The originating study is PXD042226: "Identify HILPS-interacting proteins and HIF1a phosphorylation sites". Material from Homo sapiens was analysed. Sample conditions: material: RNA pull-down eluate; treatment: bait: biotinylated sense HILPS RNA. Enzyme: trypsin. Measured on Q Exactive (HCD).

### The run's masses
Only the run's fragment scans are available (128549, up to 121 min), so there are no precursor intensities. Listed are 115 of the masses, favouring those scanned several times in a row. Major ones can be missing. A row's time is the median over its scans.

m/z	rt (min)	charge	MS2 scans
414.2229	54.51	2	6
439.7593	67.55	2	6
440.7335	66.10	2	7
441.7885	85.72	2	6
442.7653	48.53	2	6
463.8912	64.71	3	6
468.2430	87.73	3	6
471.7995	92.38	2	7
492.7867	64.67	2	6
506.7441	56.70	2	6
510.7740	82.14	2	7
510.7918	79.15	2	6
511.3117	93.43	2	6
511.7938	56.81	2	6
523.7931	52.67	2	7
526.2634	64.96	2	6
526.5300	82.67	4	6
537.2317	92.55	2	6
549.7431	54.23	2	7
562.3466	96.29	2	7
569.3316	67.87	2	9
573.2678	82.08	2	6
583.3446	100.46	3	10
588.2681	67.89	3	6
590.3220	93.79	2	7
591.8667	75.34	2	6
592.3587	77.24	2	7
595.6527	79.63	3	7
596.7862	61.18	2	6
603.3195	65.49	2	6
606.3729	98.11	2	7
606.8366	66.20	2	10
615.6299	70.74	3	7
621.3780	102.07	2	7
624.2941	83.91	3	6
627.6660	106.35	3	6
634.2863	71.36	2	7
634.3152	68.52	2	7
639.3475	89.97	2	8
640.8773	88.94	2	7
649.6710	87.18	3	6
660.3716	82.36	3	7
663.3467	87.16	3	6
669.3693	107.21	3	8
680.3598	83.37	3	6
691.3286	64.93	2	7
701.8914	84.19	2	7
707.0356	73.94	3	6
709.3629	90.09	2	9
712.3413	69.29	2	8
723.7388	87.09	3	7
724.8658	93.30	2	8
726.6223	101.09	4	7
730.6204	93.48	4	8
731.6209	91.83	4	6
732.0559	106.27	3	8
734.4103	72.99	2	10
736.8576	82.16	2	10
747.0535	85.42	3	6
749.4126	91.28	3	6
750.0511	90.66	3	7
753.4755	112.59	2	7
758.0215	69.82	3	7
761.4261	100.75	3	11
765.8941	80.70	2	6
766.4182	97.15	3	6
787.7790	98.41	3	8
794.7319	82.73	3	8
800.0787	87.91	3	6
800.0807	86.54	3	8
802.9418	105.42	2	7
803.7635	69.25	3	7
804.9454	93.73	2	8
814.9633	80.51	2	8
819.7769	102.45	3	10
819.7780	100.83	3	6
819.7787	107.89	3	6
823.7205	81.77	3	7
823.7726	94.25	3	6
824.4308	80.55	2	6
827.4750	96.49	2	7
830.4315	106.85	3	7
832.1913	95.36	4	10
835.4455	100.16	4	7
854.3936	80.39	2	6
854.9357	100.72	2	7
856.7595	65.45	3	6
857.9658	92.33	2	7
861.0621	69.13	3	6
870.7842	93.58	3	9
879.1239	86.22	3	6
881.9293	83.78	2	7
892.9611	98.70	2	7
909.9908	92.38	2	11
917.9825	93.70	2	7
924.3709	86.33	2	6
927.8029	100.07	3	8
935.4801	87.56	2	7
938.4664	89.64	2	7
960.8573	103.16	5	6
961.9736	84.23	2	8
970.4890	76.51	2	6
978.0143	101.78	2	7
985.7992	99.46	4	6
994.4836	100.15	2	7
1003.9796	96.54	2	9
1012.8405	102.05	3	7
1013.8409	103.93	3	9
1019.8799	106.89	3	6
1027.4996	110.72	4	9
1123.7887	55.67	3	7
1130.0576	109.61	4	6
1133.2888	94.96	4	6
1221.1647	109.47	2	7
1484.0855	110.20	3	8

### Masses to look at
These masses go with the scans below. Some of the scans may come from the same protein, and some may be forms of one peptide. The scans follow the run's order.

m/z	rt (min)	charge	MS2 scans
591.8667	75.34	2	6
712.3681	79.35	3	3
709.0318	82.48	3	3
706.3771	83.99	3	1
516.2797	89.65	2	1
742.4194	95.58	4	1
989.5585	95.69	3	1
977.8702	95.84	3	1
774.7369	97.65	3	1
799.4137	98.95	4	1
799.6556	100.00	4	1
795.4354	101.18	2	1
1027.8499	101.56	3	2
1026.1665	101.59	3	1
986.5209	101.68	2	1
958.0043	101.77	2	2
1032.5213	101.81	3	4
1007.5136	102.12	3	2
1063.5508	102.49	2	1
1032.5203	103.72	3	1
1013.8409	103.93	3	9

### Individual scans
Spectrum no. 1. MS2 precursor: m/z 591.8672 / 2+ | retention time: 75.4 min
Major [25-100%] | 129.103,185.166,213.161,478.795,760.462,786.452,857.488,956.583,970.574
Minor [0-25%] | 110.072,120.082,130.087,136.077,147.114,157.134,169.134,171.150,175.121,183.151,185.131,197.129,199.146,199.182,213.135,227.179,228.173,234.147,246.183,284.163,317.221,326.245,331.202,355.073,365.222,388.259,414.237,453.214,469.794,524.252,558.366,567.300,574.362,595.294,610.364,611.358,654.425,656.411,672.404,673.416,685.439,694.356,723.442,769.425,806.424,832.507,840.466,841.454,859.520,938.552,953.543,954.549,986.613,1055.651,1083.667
Match: VLIANNGIAAVK [99%]
Protein: Acetyl-CoA carboxylase 1 (ACACA, Q13085) (or a close relative)
Peak labels: 129.103 y1-H2O, 130.087 y1-NH3, 147.114 y1, 185.166 a2, 213.161 b2, 228.173 y2-H2O, 246.183 y2, 317.221 y3, 326.245 b3, 388.259 y4, 558.366 y6, 672.404 y7, 769.425 y8-NH3, 786.452 y8, 840.466 y9-NH3, 857.488 y9, 953.543 y10-NH3, 954.549 y10-NH3 isotope, 970.574 y10, 1083.667 y11

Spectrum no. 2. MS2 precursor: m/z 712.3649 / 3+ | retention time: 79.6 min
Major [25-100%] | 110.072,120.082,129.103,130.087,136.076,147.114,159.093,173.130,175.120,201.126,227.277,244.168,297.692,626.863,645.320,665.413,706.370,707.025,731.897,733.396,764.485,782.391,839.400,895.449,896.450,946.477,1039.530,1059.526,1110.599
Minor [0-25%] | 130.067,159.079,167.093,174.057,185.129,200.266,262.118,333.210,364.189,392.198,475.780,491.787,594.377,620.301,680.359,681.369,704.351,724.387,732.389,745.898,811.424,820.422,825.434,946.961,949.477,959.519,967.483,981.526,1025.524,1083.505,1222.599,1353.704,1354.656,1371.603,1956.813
Match: RIPVQAVW[Dioxidation]AGWGHASENPK [75%]; or RIPVQAVWAGW[Dioxidation]GHASENPK [10%]; or other [15%]
Localization is not certain.
Protein: Acetyl-CoA carboxylase 1 (ACACA, Q13085) (or a close relative)
Peak labels, assuming the first: 110.072 imm. H, 129.103 y1-H2O, 130.087 y1-NH3, 147.114 y1, 159.093 imm. W, 175.120 b3-H2O^2+, 244.168 y2, 297.692 b5^2+, 333.210 b6^2+, 491.787 b8^2+, 594.377 b5, 645.320 y6, 665.413 b6, 706.370 precursor-H2O^3+, 745.898 b13^2+, 764.485 b7, 782.391 y7, 839.400 y8, 946.477 b17^2+, 1110.599 b10, 1353.704 b12, 1371.603 y12

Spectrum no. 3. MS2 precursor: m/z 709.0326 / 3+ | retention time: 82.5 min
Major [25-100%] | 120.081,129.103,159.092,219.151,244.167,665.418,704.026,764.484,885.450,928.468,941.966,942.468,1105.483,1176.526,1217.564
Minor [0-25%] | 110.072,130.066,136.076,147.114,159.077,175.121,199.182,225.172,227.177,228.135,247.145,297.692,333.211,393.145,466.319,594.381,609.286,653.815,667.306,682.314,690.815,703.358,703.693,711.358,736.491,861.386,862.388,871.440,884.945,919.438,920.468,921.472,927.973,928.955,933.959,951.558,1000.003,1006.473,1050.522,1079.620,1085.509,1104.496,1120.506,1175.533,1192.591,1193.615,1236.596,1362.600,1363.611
Match: RIPVQAVWAGWGHASENPK and a sodium ion in place of a proton (+21.982 Da), position not fixed by the fragments [90%]
Protein: Acetyl-CoA carboxylase 1 (ACACA, Q13085) (or a close relative)
Peak labels: 110.072 imm. H, 129.103 y1-H2O, 147.114 y1, 159.092 imm. W, 175.121 b3-H2O^2+, 244.167 y2, 297.692 b5^2+, 333.211 b6^2+, 466.319 b4, 594.381 b5, 665.418 b6, 667.306 y6, 703.358 precursor-NH3^3+, 703.693 precursor-NH3^3+ isotope, 704.026 precursor-NH3^3+ 2nd isotope, 736.491 a7, 764.484 b7, 861.386 y8, 919.438 y17-H2O^2+, 1104.496 y10, 1175.533 y11

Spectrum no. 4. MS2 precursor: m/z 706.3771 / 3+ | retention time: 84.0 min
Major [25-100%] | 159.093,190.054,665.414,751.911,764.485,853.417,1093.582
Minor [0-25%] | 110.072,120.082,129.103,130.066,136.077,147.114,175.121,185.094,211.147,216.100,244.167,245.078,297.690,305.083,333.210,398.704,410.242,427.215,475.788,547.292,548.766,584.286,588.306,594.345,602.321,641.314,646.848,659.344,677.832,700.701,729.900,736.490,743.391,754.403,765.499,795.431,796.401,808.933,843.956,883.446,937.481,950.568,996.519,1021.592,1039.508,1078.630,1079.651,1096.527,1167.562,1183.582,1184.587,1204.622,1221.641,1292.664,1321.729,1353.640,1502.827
Compared with scan 3, the neutral mass is about 7.97 Da lighter. Shared peaks include that scan's b5^2+, b6, b6^2+, b7, y1 and y2. Shifted by that mass: scan 3's y6 to 659.344, y8 to 853.417, y10 to 1096.527, y11 to 1167.562.
Match: RIPVQAVWAGWGHASE[Methyl]NPK [85%]; or other [15%]
Protein: Acetyl-CoA carboxylase 1 (ACACA, Q13085) (or a close relative)
Peak labels: 110.072 imm. H, 129.103 y1-H2O, 147.114 y1, 159.093 imm. W, 175.121 b3-H2O^2+, 211.147 int IP, 244.167 y2, 297.690 b5^2+, 333.210 b6^2+, 398.704 y7^2+, 427.215 y8^2+, 475.788 b8^2+, 548.766 y10^2+, 584.286 y11^2+, 588.306 y5, 659.344 y6, 665.414 b6, 700.701 precursor-NH3^3+, 729.900 b13^2+, 736.490 a7, 764.485 b7, 796.401 y7, 808.933 b15^2+, 853.417 y8, 937.481 b17^2+, 950.568 b8, 1021.592 b9, 1039.508 y9, 1078.630 b10, 1096.527 y10, 1167.562 y11, 1321.729 b12, 1353.640 y12

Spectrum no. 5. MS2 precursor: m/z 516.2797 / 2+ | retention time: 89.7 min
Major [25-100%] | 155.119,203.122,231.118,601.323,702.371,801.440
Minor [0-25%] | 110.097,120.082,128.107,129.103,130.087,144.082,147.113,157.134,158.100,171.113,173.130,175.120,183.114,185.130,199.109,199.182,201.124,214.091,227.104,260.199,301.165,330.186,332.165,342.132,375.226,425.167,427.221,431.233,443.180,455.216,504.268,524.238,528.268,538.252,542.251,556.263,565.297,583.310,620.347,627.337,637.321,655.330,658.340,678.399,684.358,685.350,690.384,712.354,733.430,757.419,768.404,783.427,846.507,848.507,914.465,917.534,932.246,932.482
Match: VMVTPEDLK [99%]
Protein: Acetyl-CoA carboxylase 1 (ACACA, Q13085) (or a close relative)
Peak labels: 129.103 y1-H2O, 130.087 y1-NH3, 147.113 y1, 171.113 int TP-CO, 173.130 int VT-CO, 183.114 int VT-H2O, 199.109 int TP, 201.124 int VT, 203.122 a2, 227.104 int PE, 231.118 b2, 260.199 y2, 301.165 y5^2+, 330.186 b3, 332.165 int MVT, 342.132 int PED, 375.226 y3, 427.221 int VTPE, 431.233 b4, 443.180 int TPED, 455.216 int PEDL, 504.268 y4, 583.310 y5-H2O, 601.323 y5, 684.358 y6-H2O, 685.350 y6-NH3, 702.371 y6, 783.427 y7-H2O, 801.440 y7, 914.465 y8-H2O, 932.482 y8

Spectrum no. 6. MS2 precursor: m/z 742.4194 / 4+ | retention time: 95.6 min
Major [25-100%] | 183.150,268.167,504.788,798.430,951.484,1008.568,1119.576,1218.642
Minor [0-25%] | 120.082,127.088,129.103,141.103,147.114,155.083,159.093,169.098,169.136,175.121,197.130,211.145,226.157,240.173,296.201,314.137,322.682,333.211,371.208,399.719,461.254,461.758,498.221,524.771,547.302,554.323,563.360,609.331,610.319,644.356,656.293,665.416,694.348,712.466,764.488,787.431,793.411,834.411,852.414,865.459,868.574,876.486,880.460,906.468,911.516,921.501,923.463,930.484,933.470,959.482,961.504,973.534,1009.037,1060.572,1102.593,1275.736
Match: RIPVQAVWAGWGHASENPK[Carbamidomethyl]LPELLLK [15%]; or RIPVQAVWAGWGH[Carbamidomethyl]ASENPKLPELLLK [10%]; or other [75%]
Localization is not certain.
Protein: Acetyl-CoA carboxylase 1 (ACACA, Q13085), if the peptide is right
Peak labels, assuming the first: 127.088 b2-NH3^2+, 129.103 y1-H2O, 147.114 y1, 159.093 imm. W, 175.121 b3-H2O^2+, 333.211 b6^2+, 665.416 b6, 712.466 y6, 764.488 b7, 865.459 b23^3+, 930.484 b17^2+, 973.534 y17^2+, 1119.576 b20-NH3^2+

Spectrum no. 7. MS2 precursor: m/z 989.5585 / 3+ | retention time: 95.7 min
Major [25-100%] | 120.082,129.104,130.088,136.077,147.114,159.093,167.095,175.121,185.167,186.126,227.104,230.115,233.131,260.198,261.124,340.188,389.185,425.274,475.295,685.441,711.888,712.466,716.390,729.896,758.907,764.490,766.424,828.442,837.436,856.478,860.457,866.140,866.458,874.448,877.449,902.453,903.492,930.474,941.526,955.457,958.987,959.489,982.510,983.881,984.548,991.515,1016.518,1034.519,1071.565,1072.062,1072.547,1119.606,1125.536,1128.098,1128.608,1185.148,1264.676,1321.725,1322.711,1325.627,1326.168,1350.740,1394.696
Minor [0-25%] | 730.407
Match: RIPVQAVWAGWGHASE[Carbamidomethyl]NPKLPELLLK [15%]; or RIPVQAVWAGWGHASENPK[Carbamidomethyl]LPELLLK [15%]; or RIPVQAVWAGWGH[Carbamidomethyl]ASENPKLPELLLK [5%]; or other [65%]
Localization is not certain.
Protein: Acetyl-CoA carboxylase 1 (ACACA, Q13085), if the peptide is right
Peak labels, assuming the first: 129.104 y1-H2O, 130.088 y1-NH3, 147.114 y1, 159.093 imm. W, 175.121 b3-H2O^2+, 260.198 y2, 340.188 int LPE, 712.466 y6, 729.896 b13^2+, 764.490 b7, 958.987 b17^2+, 959.489 b17^2+ isotope, 983.881 precursor-NH3^3+, 1071.565 b19^2+, 1128.098 b20^2+, 1128.608 b20^2+ isotope, 1321.725 b12

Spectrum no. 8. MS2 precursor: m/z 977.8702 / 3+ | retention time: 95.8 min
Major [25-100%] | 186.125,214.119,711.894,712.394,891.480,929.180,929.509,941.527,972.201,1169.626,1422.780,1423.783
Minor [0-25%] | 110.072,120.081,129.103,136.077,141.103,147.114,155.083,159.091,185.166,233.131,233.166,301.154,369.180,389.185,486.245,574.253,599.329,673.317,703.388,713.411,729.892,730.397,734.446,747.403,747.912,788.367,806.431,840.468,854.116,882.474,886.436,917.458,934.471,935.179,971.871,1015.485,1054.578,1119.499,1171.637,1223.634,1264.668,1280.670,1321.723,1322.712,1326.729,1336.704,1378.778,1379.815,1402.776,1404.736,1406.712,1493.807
Match: RIPVQAVWAGWGHASENPKLPELLLK, carrying a sodium ion in place of a proton (+21.982 Da) at an undetermined site [35%]; or other [65%]
Protein: Acetyl-CoA carboxylase 1 (ACACA, Q13085), if the peptide is right
Peak labels: 110.072 imm. H, 129.103 y1-H2O, 147.114 y1, 159.091 imm. W, 729.892 b13^2+, 730.397 b13^2+ isotope, 971.871 precursor-H2O^3+, 972.201 precursor-NH3^3+, 1169.626 y21^2+, 1223.634 b22^2+, 1321.723 b12, 1322.712 y24-H2O^2+, 1336.704 b24^2+, 1402.776 y12

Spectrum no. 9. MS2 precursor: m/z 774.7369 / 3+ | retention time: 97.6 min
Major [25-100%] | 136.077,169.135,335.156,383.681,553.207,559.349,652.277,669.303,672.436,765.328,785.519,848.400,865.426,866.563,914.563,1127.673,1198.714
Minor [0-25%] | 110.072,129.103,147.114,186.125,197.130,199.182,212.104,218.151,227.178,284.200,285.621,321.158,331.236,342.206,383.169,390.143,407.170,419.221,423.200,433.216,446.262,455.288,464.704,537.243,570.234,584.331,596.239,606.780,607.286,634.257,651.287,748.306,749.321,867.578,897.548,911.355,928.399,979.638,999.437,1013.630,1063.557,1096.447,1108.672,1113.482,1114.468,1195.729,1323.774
Match: PVPGGPNNNNYANVELILDIAK [90%]
Protein: Acetyl-CoA carboxylase 1 (ACACA, Q13085)
Peak labels: 129.103 y1-H2O, 136.077 imm. Y, 147.114 y1, 169.135 a2, 197.130 b2, 212.104 int PGG, 218.151 y2, 331.236 y3, 342.206 int VEL, 383.169 int GPNN, 423.200 int PGGPN, 446.262 y4, 455.288 int VELI, 537.243 int PGGPNN, 559.349 y5, 672.436 y6, 785.519 y7, 914.563 y8, 1013.630 y9, 1063.557 y20^2+, 1127.673 y10, 1198.714 y11

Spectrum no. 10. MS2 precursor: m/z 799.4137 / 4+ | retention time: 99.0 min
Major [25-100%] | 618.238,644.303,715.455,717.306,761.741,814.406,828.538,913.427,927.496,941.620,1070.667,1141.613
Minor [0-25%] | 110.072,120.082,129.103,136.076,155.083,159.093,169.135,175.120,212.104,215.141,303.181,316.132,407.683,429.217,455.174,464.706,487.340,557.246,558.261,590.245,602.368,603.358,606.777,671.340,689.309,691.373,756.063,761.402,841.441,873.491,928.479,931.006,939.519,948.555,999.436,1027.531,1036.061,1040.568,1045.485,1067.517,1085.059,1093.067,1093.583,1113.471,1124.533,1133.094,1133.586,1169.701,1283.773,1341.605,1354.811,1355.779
Match: MADHYVPVPGGPNNNNYANVELILDIAKR [99%]
Protein: Acetyl-CoA carboxylase 1 (ACACA, Q13085)
Peak labels: 110.072 imm. H, 136.076 imm. Y, 155.083 int PG, 175.120 y1, 212.104 int PN, 407.683 b7^2+, 455.174 b4, 487.340 y4, 590.245 a5, 602.368 y5, 618.238 b5, 689.309 a6, 715.455 y6, 717.306 b6, 761.402 y21^3+, 761.741 y21^3+ isotope, 828.538 y7, 873.491 y15^2+, 913.427 b8, 941.620 y8, 1027.531 y18-NH3^2+, 1036.061 y18^2+, 1067.517 b10, 1070.667 y9, 1093.067 y20^2+, 1124.533 b11, 1133.094 y21-NH3^2+, 1133.586 y21-NH3^2+ isotope, 1141.613 y21^2+, 1283.773 y11, 1354.811 y12
Likely co-fragmented peptide: EIWELIGIPEDQR (2+, m/z 799.42): 303.181 y2, 429.217 b3, 558.261 b4, 644.303 y5, 671.340 b5, 814.406 y7, 927.496 y8

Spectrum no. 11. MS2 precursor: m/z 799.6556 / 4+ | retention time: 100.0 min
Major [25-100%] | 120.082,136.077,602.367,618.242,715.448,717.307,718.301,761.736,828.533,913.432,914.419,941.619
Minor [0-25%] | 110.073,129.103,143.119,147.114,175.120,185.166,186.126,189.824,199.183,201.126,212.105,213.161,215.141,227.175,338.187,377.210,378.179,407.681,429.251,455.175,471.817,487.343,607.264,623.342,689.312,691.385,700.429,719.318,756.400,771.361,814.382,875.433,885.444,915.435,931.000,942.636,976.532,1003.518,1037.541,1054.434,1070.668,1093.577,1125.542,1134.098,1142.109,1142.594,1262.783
Match: MADHYVPVPGGPNNN[Deamidated]NYANVELILDIAKR [25%]; or MADHYVPVPGGPNNNN[Deamidated]YANVELILDIAKR [25%]; or MADHYVPVPGGPNN[Deamidated]NNYANVELILDIAKR [25%]; or MADHYVPVPGGPNNNNYAN[Deamidated]VELILDIAKR [15%]
Localization is not certain.
Protein: Acetyl-CoA carboxylase 1 (ACACA, Q13085)
Peak labels, assuming the first: 110.073 imm. H, 136.077 imm. Y, 175.120 y1, 199.183 int LI-CO, 212.105 int PN, 227.175 int LI, 407.681 b7^2+, 455.175 b4, 487.343 y4, 602.367 y5, 618.242 b5, 689.312 a6, 715.448 y6, 717.307 b6, 761.736 y21^3+, 828.533 y7, 913.432 b8, 931.000 y16^2+, 941.619 y8, 1070.668 y9, 1093.577 y20^2+, 1142.109 y21^2+

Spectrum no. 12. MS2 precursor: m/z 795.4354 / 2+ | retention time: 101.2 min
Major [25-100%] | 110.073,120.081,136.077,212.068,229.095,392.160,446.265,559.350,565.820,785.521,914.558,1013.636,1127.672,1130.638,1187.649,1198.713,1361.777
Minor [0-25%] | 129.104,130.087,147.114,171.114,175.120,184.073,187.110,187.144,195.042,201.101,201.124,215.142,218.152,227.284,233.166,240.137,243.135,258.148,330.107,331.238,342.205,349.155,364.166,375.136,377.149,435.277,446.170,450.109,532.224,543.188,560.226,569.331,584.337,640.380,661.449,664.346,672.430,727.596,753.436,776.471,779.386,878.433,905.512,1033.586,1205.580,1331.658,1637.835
Compared with scan 9, this peptide measures about 732.33 Da lighter. Recurring here: scan 9's y4, y5, y6, y7, y8, y9, y10 and y11.
Match: NNYANVELILDIAK [99%]
Protein: Acetyl-CoA carboxylase 1 (ACACA, Q13085)
Peak labels: 129.104 y1-H2O, 130.087 y1-NH3, 136.077 imm. Y, 147.114 y1, 201.101 a2, 201.124 y2-NH3, 212.068 b2-NH3, 215.142 int EL-CO, 218.152 y2, 229.095 b2, 243.135 int EL, 331.238 y3, 342.205 int VEL, 349.155 int NYA, 364.166 a3, 375.136 b3-NH3, 392.160 b3, 446.170 b4-NH3, 446.265 y4, 559.350 y5, 672.430 y6, 785.521 y7, 914.558 y8, 1013.636 y9, 1127.672 y10, 1198.713 y11, 1361.777 y12

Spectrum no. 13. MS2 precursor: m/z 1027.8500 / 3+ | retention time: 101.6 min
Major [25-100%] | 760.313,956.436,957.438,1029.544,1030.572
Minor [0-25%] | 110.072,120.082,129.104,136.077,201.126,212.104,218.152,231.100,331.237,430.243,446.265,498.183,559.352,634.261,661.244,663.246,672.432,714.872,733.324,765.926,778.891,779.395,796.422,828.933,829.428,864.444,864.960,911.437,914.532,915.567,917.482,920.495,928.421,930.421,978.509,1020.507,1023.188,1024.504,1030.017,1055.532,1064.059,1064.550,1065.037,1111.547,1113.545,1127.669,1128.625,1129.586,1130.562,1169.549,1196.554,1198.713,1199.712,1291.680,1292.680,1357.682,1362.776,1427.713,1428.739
Match: [Carbamyl]-MADHYVPVPGGPNNNNYANVELILDIAK [35%]; or other [65%]
Protein: Acetyl-CoA carboxylase 1 (ACACA, Q13085), if the peptide is right
Peak labels: 110.072 imm. H, 129.104 y1-H2O, 136.077 imm. Y, 201.126 y2-NH3, 212.104 int PGG, 218.152 y2, 331.237 y3, 446.265 y4, 498.183 b4, 559.352 y5, 661.244 b5, 672.432 y6, 760.313 b6, 956.436 b8, 1127.669 y10, 1196.554 b22-H2O^2+, 1198.713 y11, 1292.680 y24^2+

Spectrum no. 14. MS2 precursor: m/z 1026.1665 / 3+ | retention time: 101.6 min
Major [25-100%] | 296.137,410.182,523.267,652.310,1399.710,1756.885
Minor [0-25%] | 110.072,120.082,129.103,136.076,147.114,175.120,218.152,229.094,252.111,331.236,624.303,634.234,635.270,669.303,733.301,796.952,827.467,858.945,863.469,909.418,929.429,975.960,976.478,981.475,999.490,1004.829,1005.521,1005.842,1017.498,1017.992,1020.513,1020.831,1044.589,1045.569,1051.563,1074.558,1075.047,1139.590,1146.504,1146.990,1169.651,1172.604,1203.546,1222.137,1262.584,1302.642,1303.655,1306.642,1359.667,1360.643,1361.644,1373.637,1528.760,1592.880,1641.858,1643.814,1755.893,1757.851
Match: M[Oxidation]ADHYVPVPGGPNNNNYANVELILDIAK with a sodium ion in place of a proton (+21.982 Da); the site is not settled [30%]; or MADH[Oxidation]YVPVPGGPNNNNYANVELILDIAK, carrying a sodium ion in place of a proton (+21.982 Da) at an undetermined site [10%]; or other [60%]
Localization is not certain.
Protein: Acetyl-CoA carboxylase 1 (ACACA, Q13085), if the peptide is right
Peak labels, assuming the first: 110.072 imm. H, 129.103 y1-H2O, 136.076 imm. Y, 147.114 y1, 218.152 y2, 331.236 y3, 634.234 b5, 669.303 b6-CH4SO, 733.301 b6, 929.429 b8, 1017.498 y19-NH3^2+, 1017.992 y19-NH3^2+ isotope, 1020.513 precursor-NH3^3+, 1074.558 y20^2+, 1146.504 b21^2+, 1172.604 y22^2+, 1222.137 y23^2+, 1303.655 y24^2+, 1373.637 b25^2+

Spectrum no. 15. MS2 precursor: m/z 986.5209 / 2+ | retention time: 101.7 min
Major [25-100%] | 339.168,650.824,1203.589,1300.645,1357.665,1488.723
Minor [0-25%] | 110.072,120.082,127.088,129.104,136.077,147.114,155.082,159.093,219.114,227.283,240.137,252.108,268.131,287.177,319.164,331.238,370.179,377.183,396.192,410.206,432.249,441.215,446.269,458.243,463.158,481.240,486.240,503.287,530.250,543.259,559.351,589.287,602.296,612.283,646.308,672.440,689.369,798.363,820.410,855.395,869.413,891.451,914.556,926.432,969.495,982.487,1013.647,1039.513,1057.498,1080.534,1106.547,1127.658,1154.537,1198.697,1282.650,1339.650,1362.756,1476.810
Relative to scan 9, the neutral mass is about 350.16 Da lighter. Recurring here: scan 9's y3, y4, y5, y6, y8, y9, y10 and y11.
Match: GPNNNNYANVELILDIAK [90%]
Protein: Acetyl-CoA carboxylase 1 (ACACA, Q13085)
Peak labels: 127.088 a2, 129.104 y1-H2O, 136.077 imm. Y, 147.114 y1, 155.082 b2, 331.238 y3, 446.269 y4, 559.351 y5, 672.440 y6, 914.556 y8, 1013.647 y9, 1127.658 y10, 1198.697 y11

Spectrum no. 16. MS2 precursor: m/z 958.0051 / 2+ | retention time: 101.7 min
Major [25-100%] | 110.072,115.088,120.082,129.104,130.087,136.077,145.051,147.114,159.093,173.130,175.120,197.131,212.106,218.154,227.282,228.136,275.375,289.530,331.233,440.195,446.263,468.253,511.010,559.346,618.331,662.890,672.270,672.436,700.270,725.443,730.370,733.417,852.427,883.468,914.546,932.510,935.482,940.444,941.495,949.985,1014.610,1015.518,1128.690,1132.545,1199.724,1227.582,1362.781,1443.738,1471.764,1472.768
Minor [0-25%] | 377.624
Against scan 15, this peptide measures about 57.03 Da lighter. The peaks in common include that scan's y1, y3, y4, y5, y6 and y8.
Match: PNNNNYANVELILDIAK [99%]
Protein: Acetyl-CoA carboxylase 1 (ACACA, Q13085)
Peak labels: 129.104 y1-H2O, 130.087 y1-NH3, 136.077 imm. Y, 147.114 y1, 212.106 b2, 218.154 y2, 331.233 y3, 440.195 b4, 446.263 y4, 559.346 y5, 672.436 y6, 700.270 b6-NH3, 914.546 y8

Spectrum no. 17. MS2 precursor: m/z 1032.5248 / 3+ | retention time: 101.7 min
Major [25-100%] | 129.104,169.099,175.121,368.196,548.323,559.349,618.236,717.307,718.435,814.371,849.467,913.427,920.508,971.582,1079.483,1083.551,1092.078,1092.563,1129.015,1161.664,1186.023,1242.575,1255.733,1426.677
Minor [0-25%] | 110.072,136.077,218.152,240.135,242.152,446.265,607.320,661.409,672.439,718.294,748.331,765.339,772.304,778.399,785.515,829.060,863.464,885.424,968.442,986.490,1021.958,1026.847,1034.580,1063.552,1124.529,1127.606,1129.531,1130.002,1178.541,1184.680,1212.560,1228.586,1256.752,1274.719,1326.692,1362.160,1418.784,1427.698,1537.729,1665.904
Relative to scan 10, the neutral mass is about 99.07 Da lighter. The peaks in common include that scan's b5, b6, b8 and b11. Moved by the same mass, divided by the ion's charge: that scan's y9 to 971.582 (y8 here), y11 to 1184.680 (y10 here), y12 to 1255.733 (y11 here), y21^2+ to 1092.078 (y20^2+ here).
Match: MADHYVPVPGGPNNNNYANVE[Carbamidomethyl]LILDIAK [90%]
Protein: Acetyl-CoA carboxylase 1 (ACACA, Q13085)
Peak labels: 110.072 imm. H, 129.104 y1-H2O, 136.077 imm. Y, 218.152 y2, 446.265 y4, 559.349 y5, 618.236 b5, 672.439 y6, 717.307 b6, 785.515 y7, 814.371 b7, 913.427 b8, 971.582 y8, 1026.847 precursor-NH3^3+, 1083.551 y20-NH3^2+, 1092.078 y20^2+, 1124.529 b11, 1184.680 y10, 1212.560 b22^2+, 1255.733 y11, 1418.784 y12

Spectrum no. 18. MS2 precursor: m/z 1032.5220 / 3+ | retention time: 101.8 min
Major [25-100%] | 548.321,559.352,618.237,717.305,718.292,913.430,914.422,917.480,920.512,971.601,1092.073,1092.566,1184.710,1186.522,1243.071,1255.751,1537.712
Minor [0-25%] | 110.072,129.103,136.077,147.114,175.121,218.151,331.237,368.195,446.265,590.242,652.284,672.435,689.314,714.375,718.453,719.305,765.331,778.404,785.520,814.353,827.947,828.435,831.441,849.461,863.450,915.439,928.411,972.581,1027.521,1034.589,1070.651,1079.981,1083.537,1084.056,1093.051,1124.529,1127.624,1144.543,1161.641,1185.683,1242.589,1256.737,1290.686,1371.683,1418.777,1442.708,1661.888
Same precursor as scan 17 and at about the same time. The peaks in common include that scan's y4, y5, y6, y7, y8, y11, y12 and y20^2+.
Match: MADHYVPVPGGPNNNNYANVE[Carbamidomethyl]LILDIAK [75%]; or other [25%]
Protein: Acetyl-CoA carboxylase 1 (ACACA, Q13085), if the peptide is right
Peak labels: 110.072 imm. H, 129.103 y1-H2O, 136.077 imm. Y, 147.114 y1, 218.151 y2, 331.237 y3, 446.265 y4, 559.352 y5, 590.242 a5, 618.237 b5, 672.435 y6, 689.314 a6, 717.305 b6, 785.520 y7, 814.353 b7, 913.430 b8, 971.601 y8, 1070.651 y9, 1083.537 y20-NH3^2+, 1092.073 y20^2+, 1092.566 y20^2+ isotope, 1124.529 b11, 1184.710 y10, 1255.751 y11, 1418.777 y12

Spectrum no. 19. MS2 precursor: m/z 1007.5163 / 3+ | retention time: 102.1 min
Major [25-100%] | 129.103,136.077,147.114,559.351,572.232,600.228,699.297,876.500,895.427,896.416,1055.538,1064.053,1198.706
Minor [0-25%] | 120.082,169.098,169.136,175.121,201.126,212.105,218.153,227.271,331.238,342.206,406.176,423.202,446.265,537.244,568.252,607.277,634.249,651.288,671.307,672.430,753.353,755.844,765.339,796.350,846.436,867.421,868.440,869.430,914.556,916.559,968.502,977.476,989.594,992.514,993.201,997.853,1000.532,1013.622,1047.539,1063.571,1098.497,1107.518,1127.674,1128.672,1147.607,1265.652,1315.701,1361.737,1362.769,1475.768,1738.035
Compared with scan 17, this peptide measures about 75.03 Da lighter. The peaks in common include scan 17's y2, y4, y5 and y6.
Match: MAD[Dehydrated]HYVPVPGGPNNNNYANVELILDIAK [85%]; or other [15%]
Protein: Acetyl-CoA carboxylase 1 (ACACA, Q13085)
Peak labels: 129.103 y1-H2O, 136.077 imm. Y, 147.114 y1, 201.126 y2-NH3, 212.105 int PGG, 218.153 y2, 331.238 y3, 342.206 int VEL, 423.202 int PGGPN, 446.265 y4, 537.244 int PGGPNN, 559.351 y5, 572.232 a5, 600.228 b5, 671.307 a6, 672.430 y6, 699.297 b6, 796.350 b7, 867.421 a8, 895.427 b8, 914.556 y8, 1013.622 y9, 1063.571 y20^2+, 1127.674 y10, 1198.706 y11

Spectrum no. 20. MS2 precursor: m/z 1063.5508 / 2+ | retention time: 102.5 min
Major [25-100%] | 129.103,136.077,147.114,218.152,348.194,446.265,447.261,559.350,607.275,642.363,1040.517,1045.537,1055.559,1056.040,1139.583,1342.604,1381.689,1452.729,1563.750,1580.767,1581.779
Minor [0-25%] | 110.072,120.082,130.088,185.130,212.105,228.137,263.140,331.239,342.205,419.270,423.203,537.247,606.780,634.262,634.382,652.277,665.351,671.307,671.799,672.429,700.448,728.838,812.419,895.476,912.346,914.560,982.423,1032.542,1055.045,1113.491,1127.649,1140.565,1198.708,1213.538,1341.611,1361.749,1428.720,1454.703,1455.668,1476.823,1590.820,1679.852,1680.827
Compared with scan 15, this peptide measures about 154.06 Da heavier. The peaks in common include scan 15's y1, y3, y4, y5, y6, y8 and y11.
Match: PGGPNNNNYANVELILDIAK [99%]
Protein: Acetyl-CoA carboxylase 1 (ACACA, Q13085)
Peak labels: 129.103 y1-H2O, 130.088 y1-NH3, 136.077 imm. Y, 147.114 y1, 212.105 b3, 218.152 y2, 331.239 y3, 342.205 int VEL, 423.203 b5, 446.265 y4, 537.247 b6, 559.350 y5, 634.262 b7-NH3, 672.429 y6, 914.560 y8, 982.423 b10-NH3, 1055.045 precursor-NH3^2+, 1113.491 b11, 1198.708 y11, 1341.611 b13, 1342.604 b13 isotope, 1361.749 y12, 1454.703 b14, 1680.827 b16

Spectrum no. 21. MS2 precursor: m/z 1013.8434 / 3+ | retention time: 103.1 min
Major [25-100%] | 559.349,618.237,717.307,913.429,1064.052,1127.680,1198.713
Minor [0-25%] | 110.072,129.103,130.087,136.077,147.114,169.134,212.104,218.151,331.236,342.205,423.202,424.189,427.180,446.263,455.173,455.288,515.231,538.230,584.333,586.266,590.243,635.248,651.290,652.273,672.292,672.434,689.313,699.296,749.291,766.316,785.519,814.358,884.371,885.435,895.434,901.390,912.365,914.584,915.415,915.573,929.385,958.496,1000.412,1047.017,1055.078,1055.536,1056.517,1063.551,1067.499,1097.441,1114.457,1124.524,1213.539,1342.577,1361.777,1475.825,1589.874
Match: MADHYVPVPGGPNN[Deamidated]NNYANVELILDIAK [40%]; or MADHYVPVPGGPN[Deamidated]NNNYANVELILDIAK [35%]; or MADHYVPVPGGPNNN[Deamidated]NYANVELILDIAK [10%]; or MADHYVPVPGGPNNNNYANVELILDIAK via the M+1 peak [10%]
Protein: Acetyl-CoA carboxylase 1 (ACACA, Q13085)
Peak labels, assuming the first: 110.072 imm. H, 129.103 y1-H2O, 130.087 y1-NH3, 136.077 imm. Y, 147.114 y1, 212.104 int PN, 218.151 y2, 331.236 y3, 342.205 int VEL, 423.202 int PGGPN, 427.180 a4, 446.263 y4, 455.173 b4, 455.288 int VELI, 515.231 int DHYV, 538.230 int PGGPNN[Deamidated], 559.349 y5, 590.243 a5, 618.237 b5, 672.434 y6, 689.313 a6, 699.296 b6-H2O, 717.307 b6, 785.519 y7, 814.358 b7, 885.435 a8, 913.429 b8, 958.496 y17^2+, 1055.536 y20-NH3^2+, 1064.052 y20^2+, 1067.499 b10, 1124.524 b11, 1127.680 y10, 1198.713 y11, 1361.777 y12, 1475.825 y13, 1589.874 y14

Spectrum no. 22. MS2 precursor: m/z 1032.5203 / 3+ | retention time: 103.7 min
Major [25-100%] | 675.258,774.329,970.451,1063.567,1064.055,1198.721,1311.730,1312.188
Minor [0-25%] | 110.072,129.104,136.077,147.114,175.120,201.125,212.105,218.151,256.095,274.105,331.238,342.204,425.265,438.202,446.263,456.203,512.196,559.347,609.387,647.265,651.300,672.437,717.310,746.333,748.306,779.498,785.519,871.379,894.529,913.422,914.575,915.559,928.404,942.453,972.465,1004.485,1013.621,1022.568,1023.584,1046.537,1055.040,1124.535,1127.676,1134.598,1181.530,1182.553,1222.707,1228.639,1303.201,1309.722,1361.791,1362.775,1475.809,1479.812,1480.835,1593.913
Same precursor as scan 17, but 2 min later. A modification may sit on another residue here, which would move the fragments between the two sites. Recurring here: scan 17's y2, y4, y5, y6 and y7.
Match: [Carbamidomethyl]-MADHYVPVPGGPNNNNYANVELILDIAK [50%]; or MADH[Carbamidomethyl]YVPVPGGPNNNNYANVELILDIAK [15%]; or other [35%]
Localization is not certain.
Protein: Acetyl-CoA carboxylase 1 (ACACA, Q13085), if the peptide is right
Peak labels, assuming the first: 110.072 imm. H, 129.104 y1-H2O, 136.077 imm. Y, 147.114 y1, 201.125 y2-NH3, 212.105 int PN, 218.151 y2, 331.238 y3, 342.204 int VEL, 446.263 y4, 512.196 b4, 559.347 y5, 647.265 a5, 672.437 y6, 675.258 b5, 746.333 a6, 774.329 b6, 785.519 y7, 871.379 b7, 914.575 y8, 942.453 a8, 970.451 b8, 1013.621 y9, 1055.040 y20-NH3^2+, 1063.567 y20^2+, 1124.535 b10, 1127.676 y10, 1181.530 b11, 1198.721 y11, 1361.791 y12, 1475.809 y13

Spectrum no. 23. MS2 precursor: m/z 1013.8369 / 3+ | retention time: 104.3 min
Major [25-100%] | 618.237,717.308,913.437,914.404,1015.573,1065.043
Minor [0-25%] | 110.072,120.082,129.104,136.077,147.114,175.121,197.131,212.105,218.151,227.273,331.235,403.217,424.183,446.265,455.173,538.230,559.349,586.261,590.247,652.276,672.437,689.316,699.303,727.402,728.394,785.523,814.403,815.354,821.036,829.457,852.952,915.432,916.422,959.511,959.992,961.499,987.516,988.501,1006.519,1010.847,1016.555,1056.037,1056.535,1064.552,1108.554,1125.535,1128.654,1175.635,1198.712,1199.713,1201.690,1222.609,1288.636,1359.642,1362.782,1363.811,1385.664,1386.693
Compared with scan 17, the neutral mass is about 56.06 Da lighter. Shared peaks include that scan's b5, b6, b8, y2, y4, y5, y6 and y7.
Match: MADHYVPVPGGPNNNNYAN[Deamidated]VELILDIAK [75%]; or other [25%]
Protein: Acetyl-CoA carboxylase 1 (ACACA, Q13085), if the peptide is right
Peak labels: 110.072 imm. H, 129.104 y1-H2O, 136.077 imm. Y, 147.114 y1, 212.105 int PGG, 218.151 y2, 331.235 y3, 446.265 y4, 455.173 b4, 559.349 y5, 590.247 a5, 618.237 b5, 672.437 y6, 689.316 a6, 699.303 b6-H2O, 717.308 b6, 785.523 y7, 852.952 y15^2+, 913.437 b8, 1006.519 y19-H2O^2+, 1128.654 y10, 1199.713 y11, 1288.636 b24-H2O^2+, 1362.782 y12

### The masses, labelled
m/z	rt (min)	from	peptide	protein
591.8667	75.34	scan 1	VLIANNGIAAVK	ACACA (or a close relative)
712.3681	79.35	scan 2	RIPVQAVW[Dioxidation]AGWGHASENPK (site uncertain)	ACACA (or a close relative)
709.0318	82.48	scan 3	RIPVQAVWAGWGHASENPK with a sodium ion in place of a proton (+21.982 Da) (unlocalised)	ACACA (or a close relative)
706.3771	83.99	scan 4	RIPVQAVWAGWGHASE[Methyl]NPK	ACACA (or a close relative)
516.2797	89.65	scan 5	VMVTPEDLK	ACACA (or a close relative)
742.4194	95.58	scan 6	RIPVQAVWAGWGHASENPK[Carbamidomethyl]LPELLLK (only a guess)	ACACA, if the peptide is right
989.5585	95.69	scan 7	RIPVQAVWAGWGHASE[Carbamidomethyl]NPKLPELLLK (only a guess)	ACACA, if the peptide is right
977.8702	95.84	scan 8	RIPVQAVWAGWGHASENPKLPELLLK, carrying a sodium ion in place of a proton (+21.982 Da) at an undetermined site (only a guess)	ACACA, if the peptide is right
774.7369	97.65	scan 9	PVPGGPNNNNYANVELILDIAK	ACACA
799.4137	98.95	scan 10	MADHYVPVPGGPNNNNYANVELILDIAKR	ACACA
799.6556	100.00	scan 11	MADHYVPVPGGPNNN[Deamidated]NYANVELILDIAKR (site uncertain)	ACACA
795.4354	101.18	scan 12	NNYANVELILDIAK	ACACA
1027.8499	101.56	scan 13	[Carbamyl]-MADHYVPVPGGPNNNNYANVELILDIAK (only a guess)	ACACA, if the peptide is right
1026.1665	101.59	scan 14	M[Oxidation]ADHYVPVPGGPNNNNYANVELILDIAK plus a sodium ion in place of a proton (+21.982 Da), site not determined (only a guess)	ACACA, if the peptide is right
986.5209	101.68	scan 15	GPNNNNYANVELILDIAK	ACACA
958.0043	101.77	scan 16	PNNNNYANVELILDIAK	ACACA
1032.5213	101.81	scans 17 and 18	MADHYVPVPGGPNNNNYANVE[Carbamidomethyl]LILDIAK	ACACA
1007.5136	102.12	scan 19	MAD[Dehydrated]HYVPVPGGPNNNNYANVELILDIAK	ACACA
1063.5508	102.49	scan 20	PGGPNNNNYANVELILDIAK	ACACA
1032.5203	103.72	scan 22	[Carbamidomethyl]-MADHYVPVPGGPNNNNYANVELILDIAK (uncertain)	ACACA, if the peptide is right
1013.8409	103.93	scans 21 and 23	MADHYVPVPGGPNNNNYAN[Deamidated]VELILDIAK (uncertain)	ACACA, if the peptide is right

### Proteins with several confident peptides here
- Scans 1, 2, 3, 4, 5, 9, 10, 11, 12, 15, 16, 17, 19, 20 and 21: 10 peptides of Acetyl-CoA carboxylase 1 (ACACA, Q13085). These scans cover residues 121-132, 155-163 and 171-217 of its 2346 residues. 3 of the peptides could also come from a close relative. Scans 6, 7, 8, 13, 14, 18, 22 and 23 may belong here too.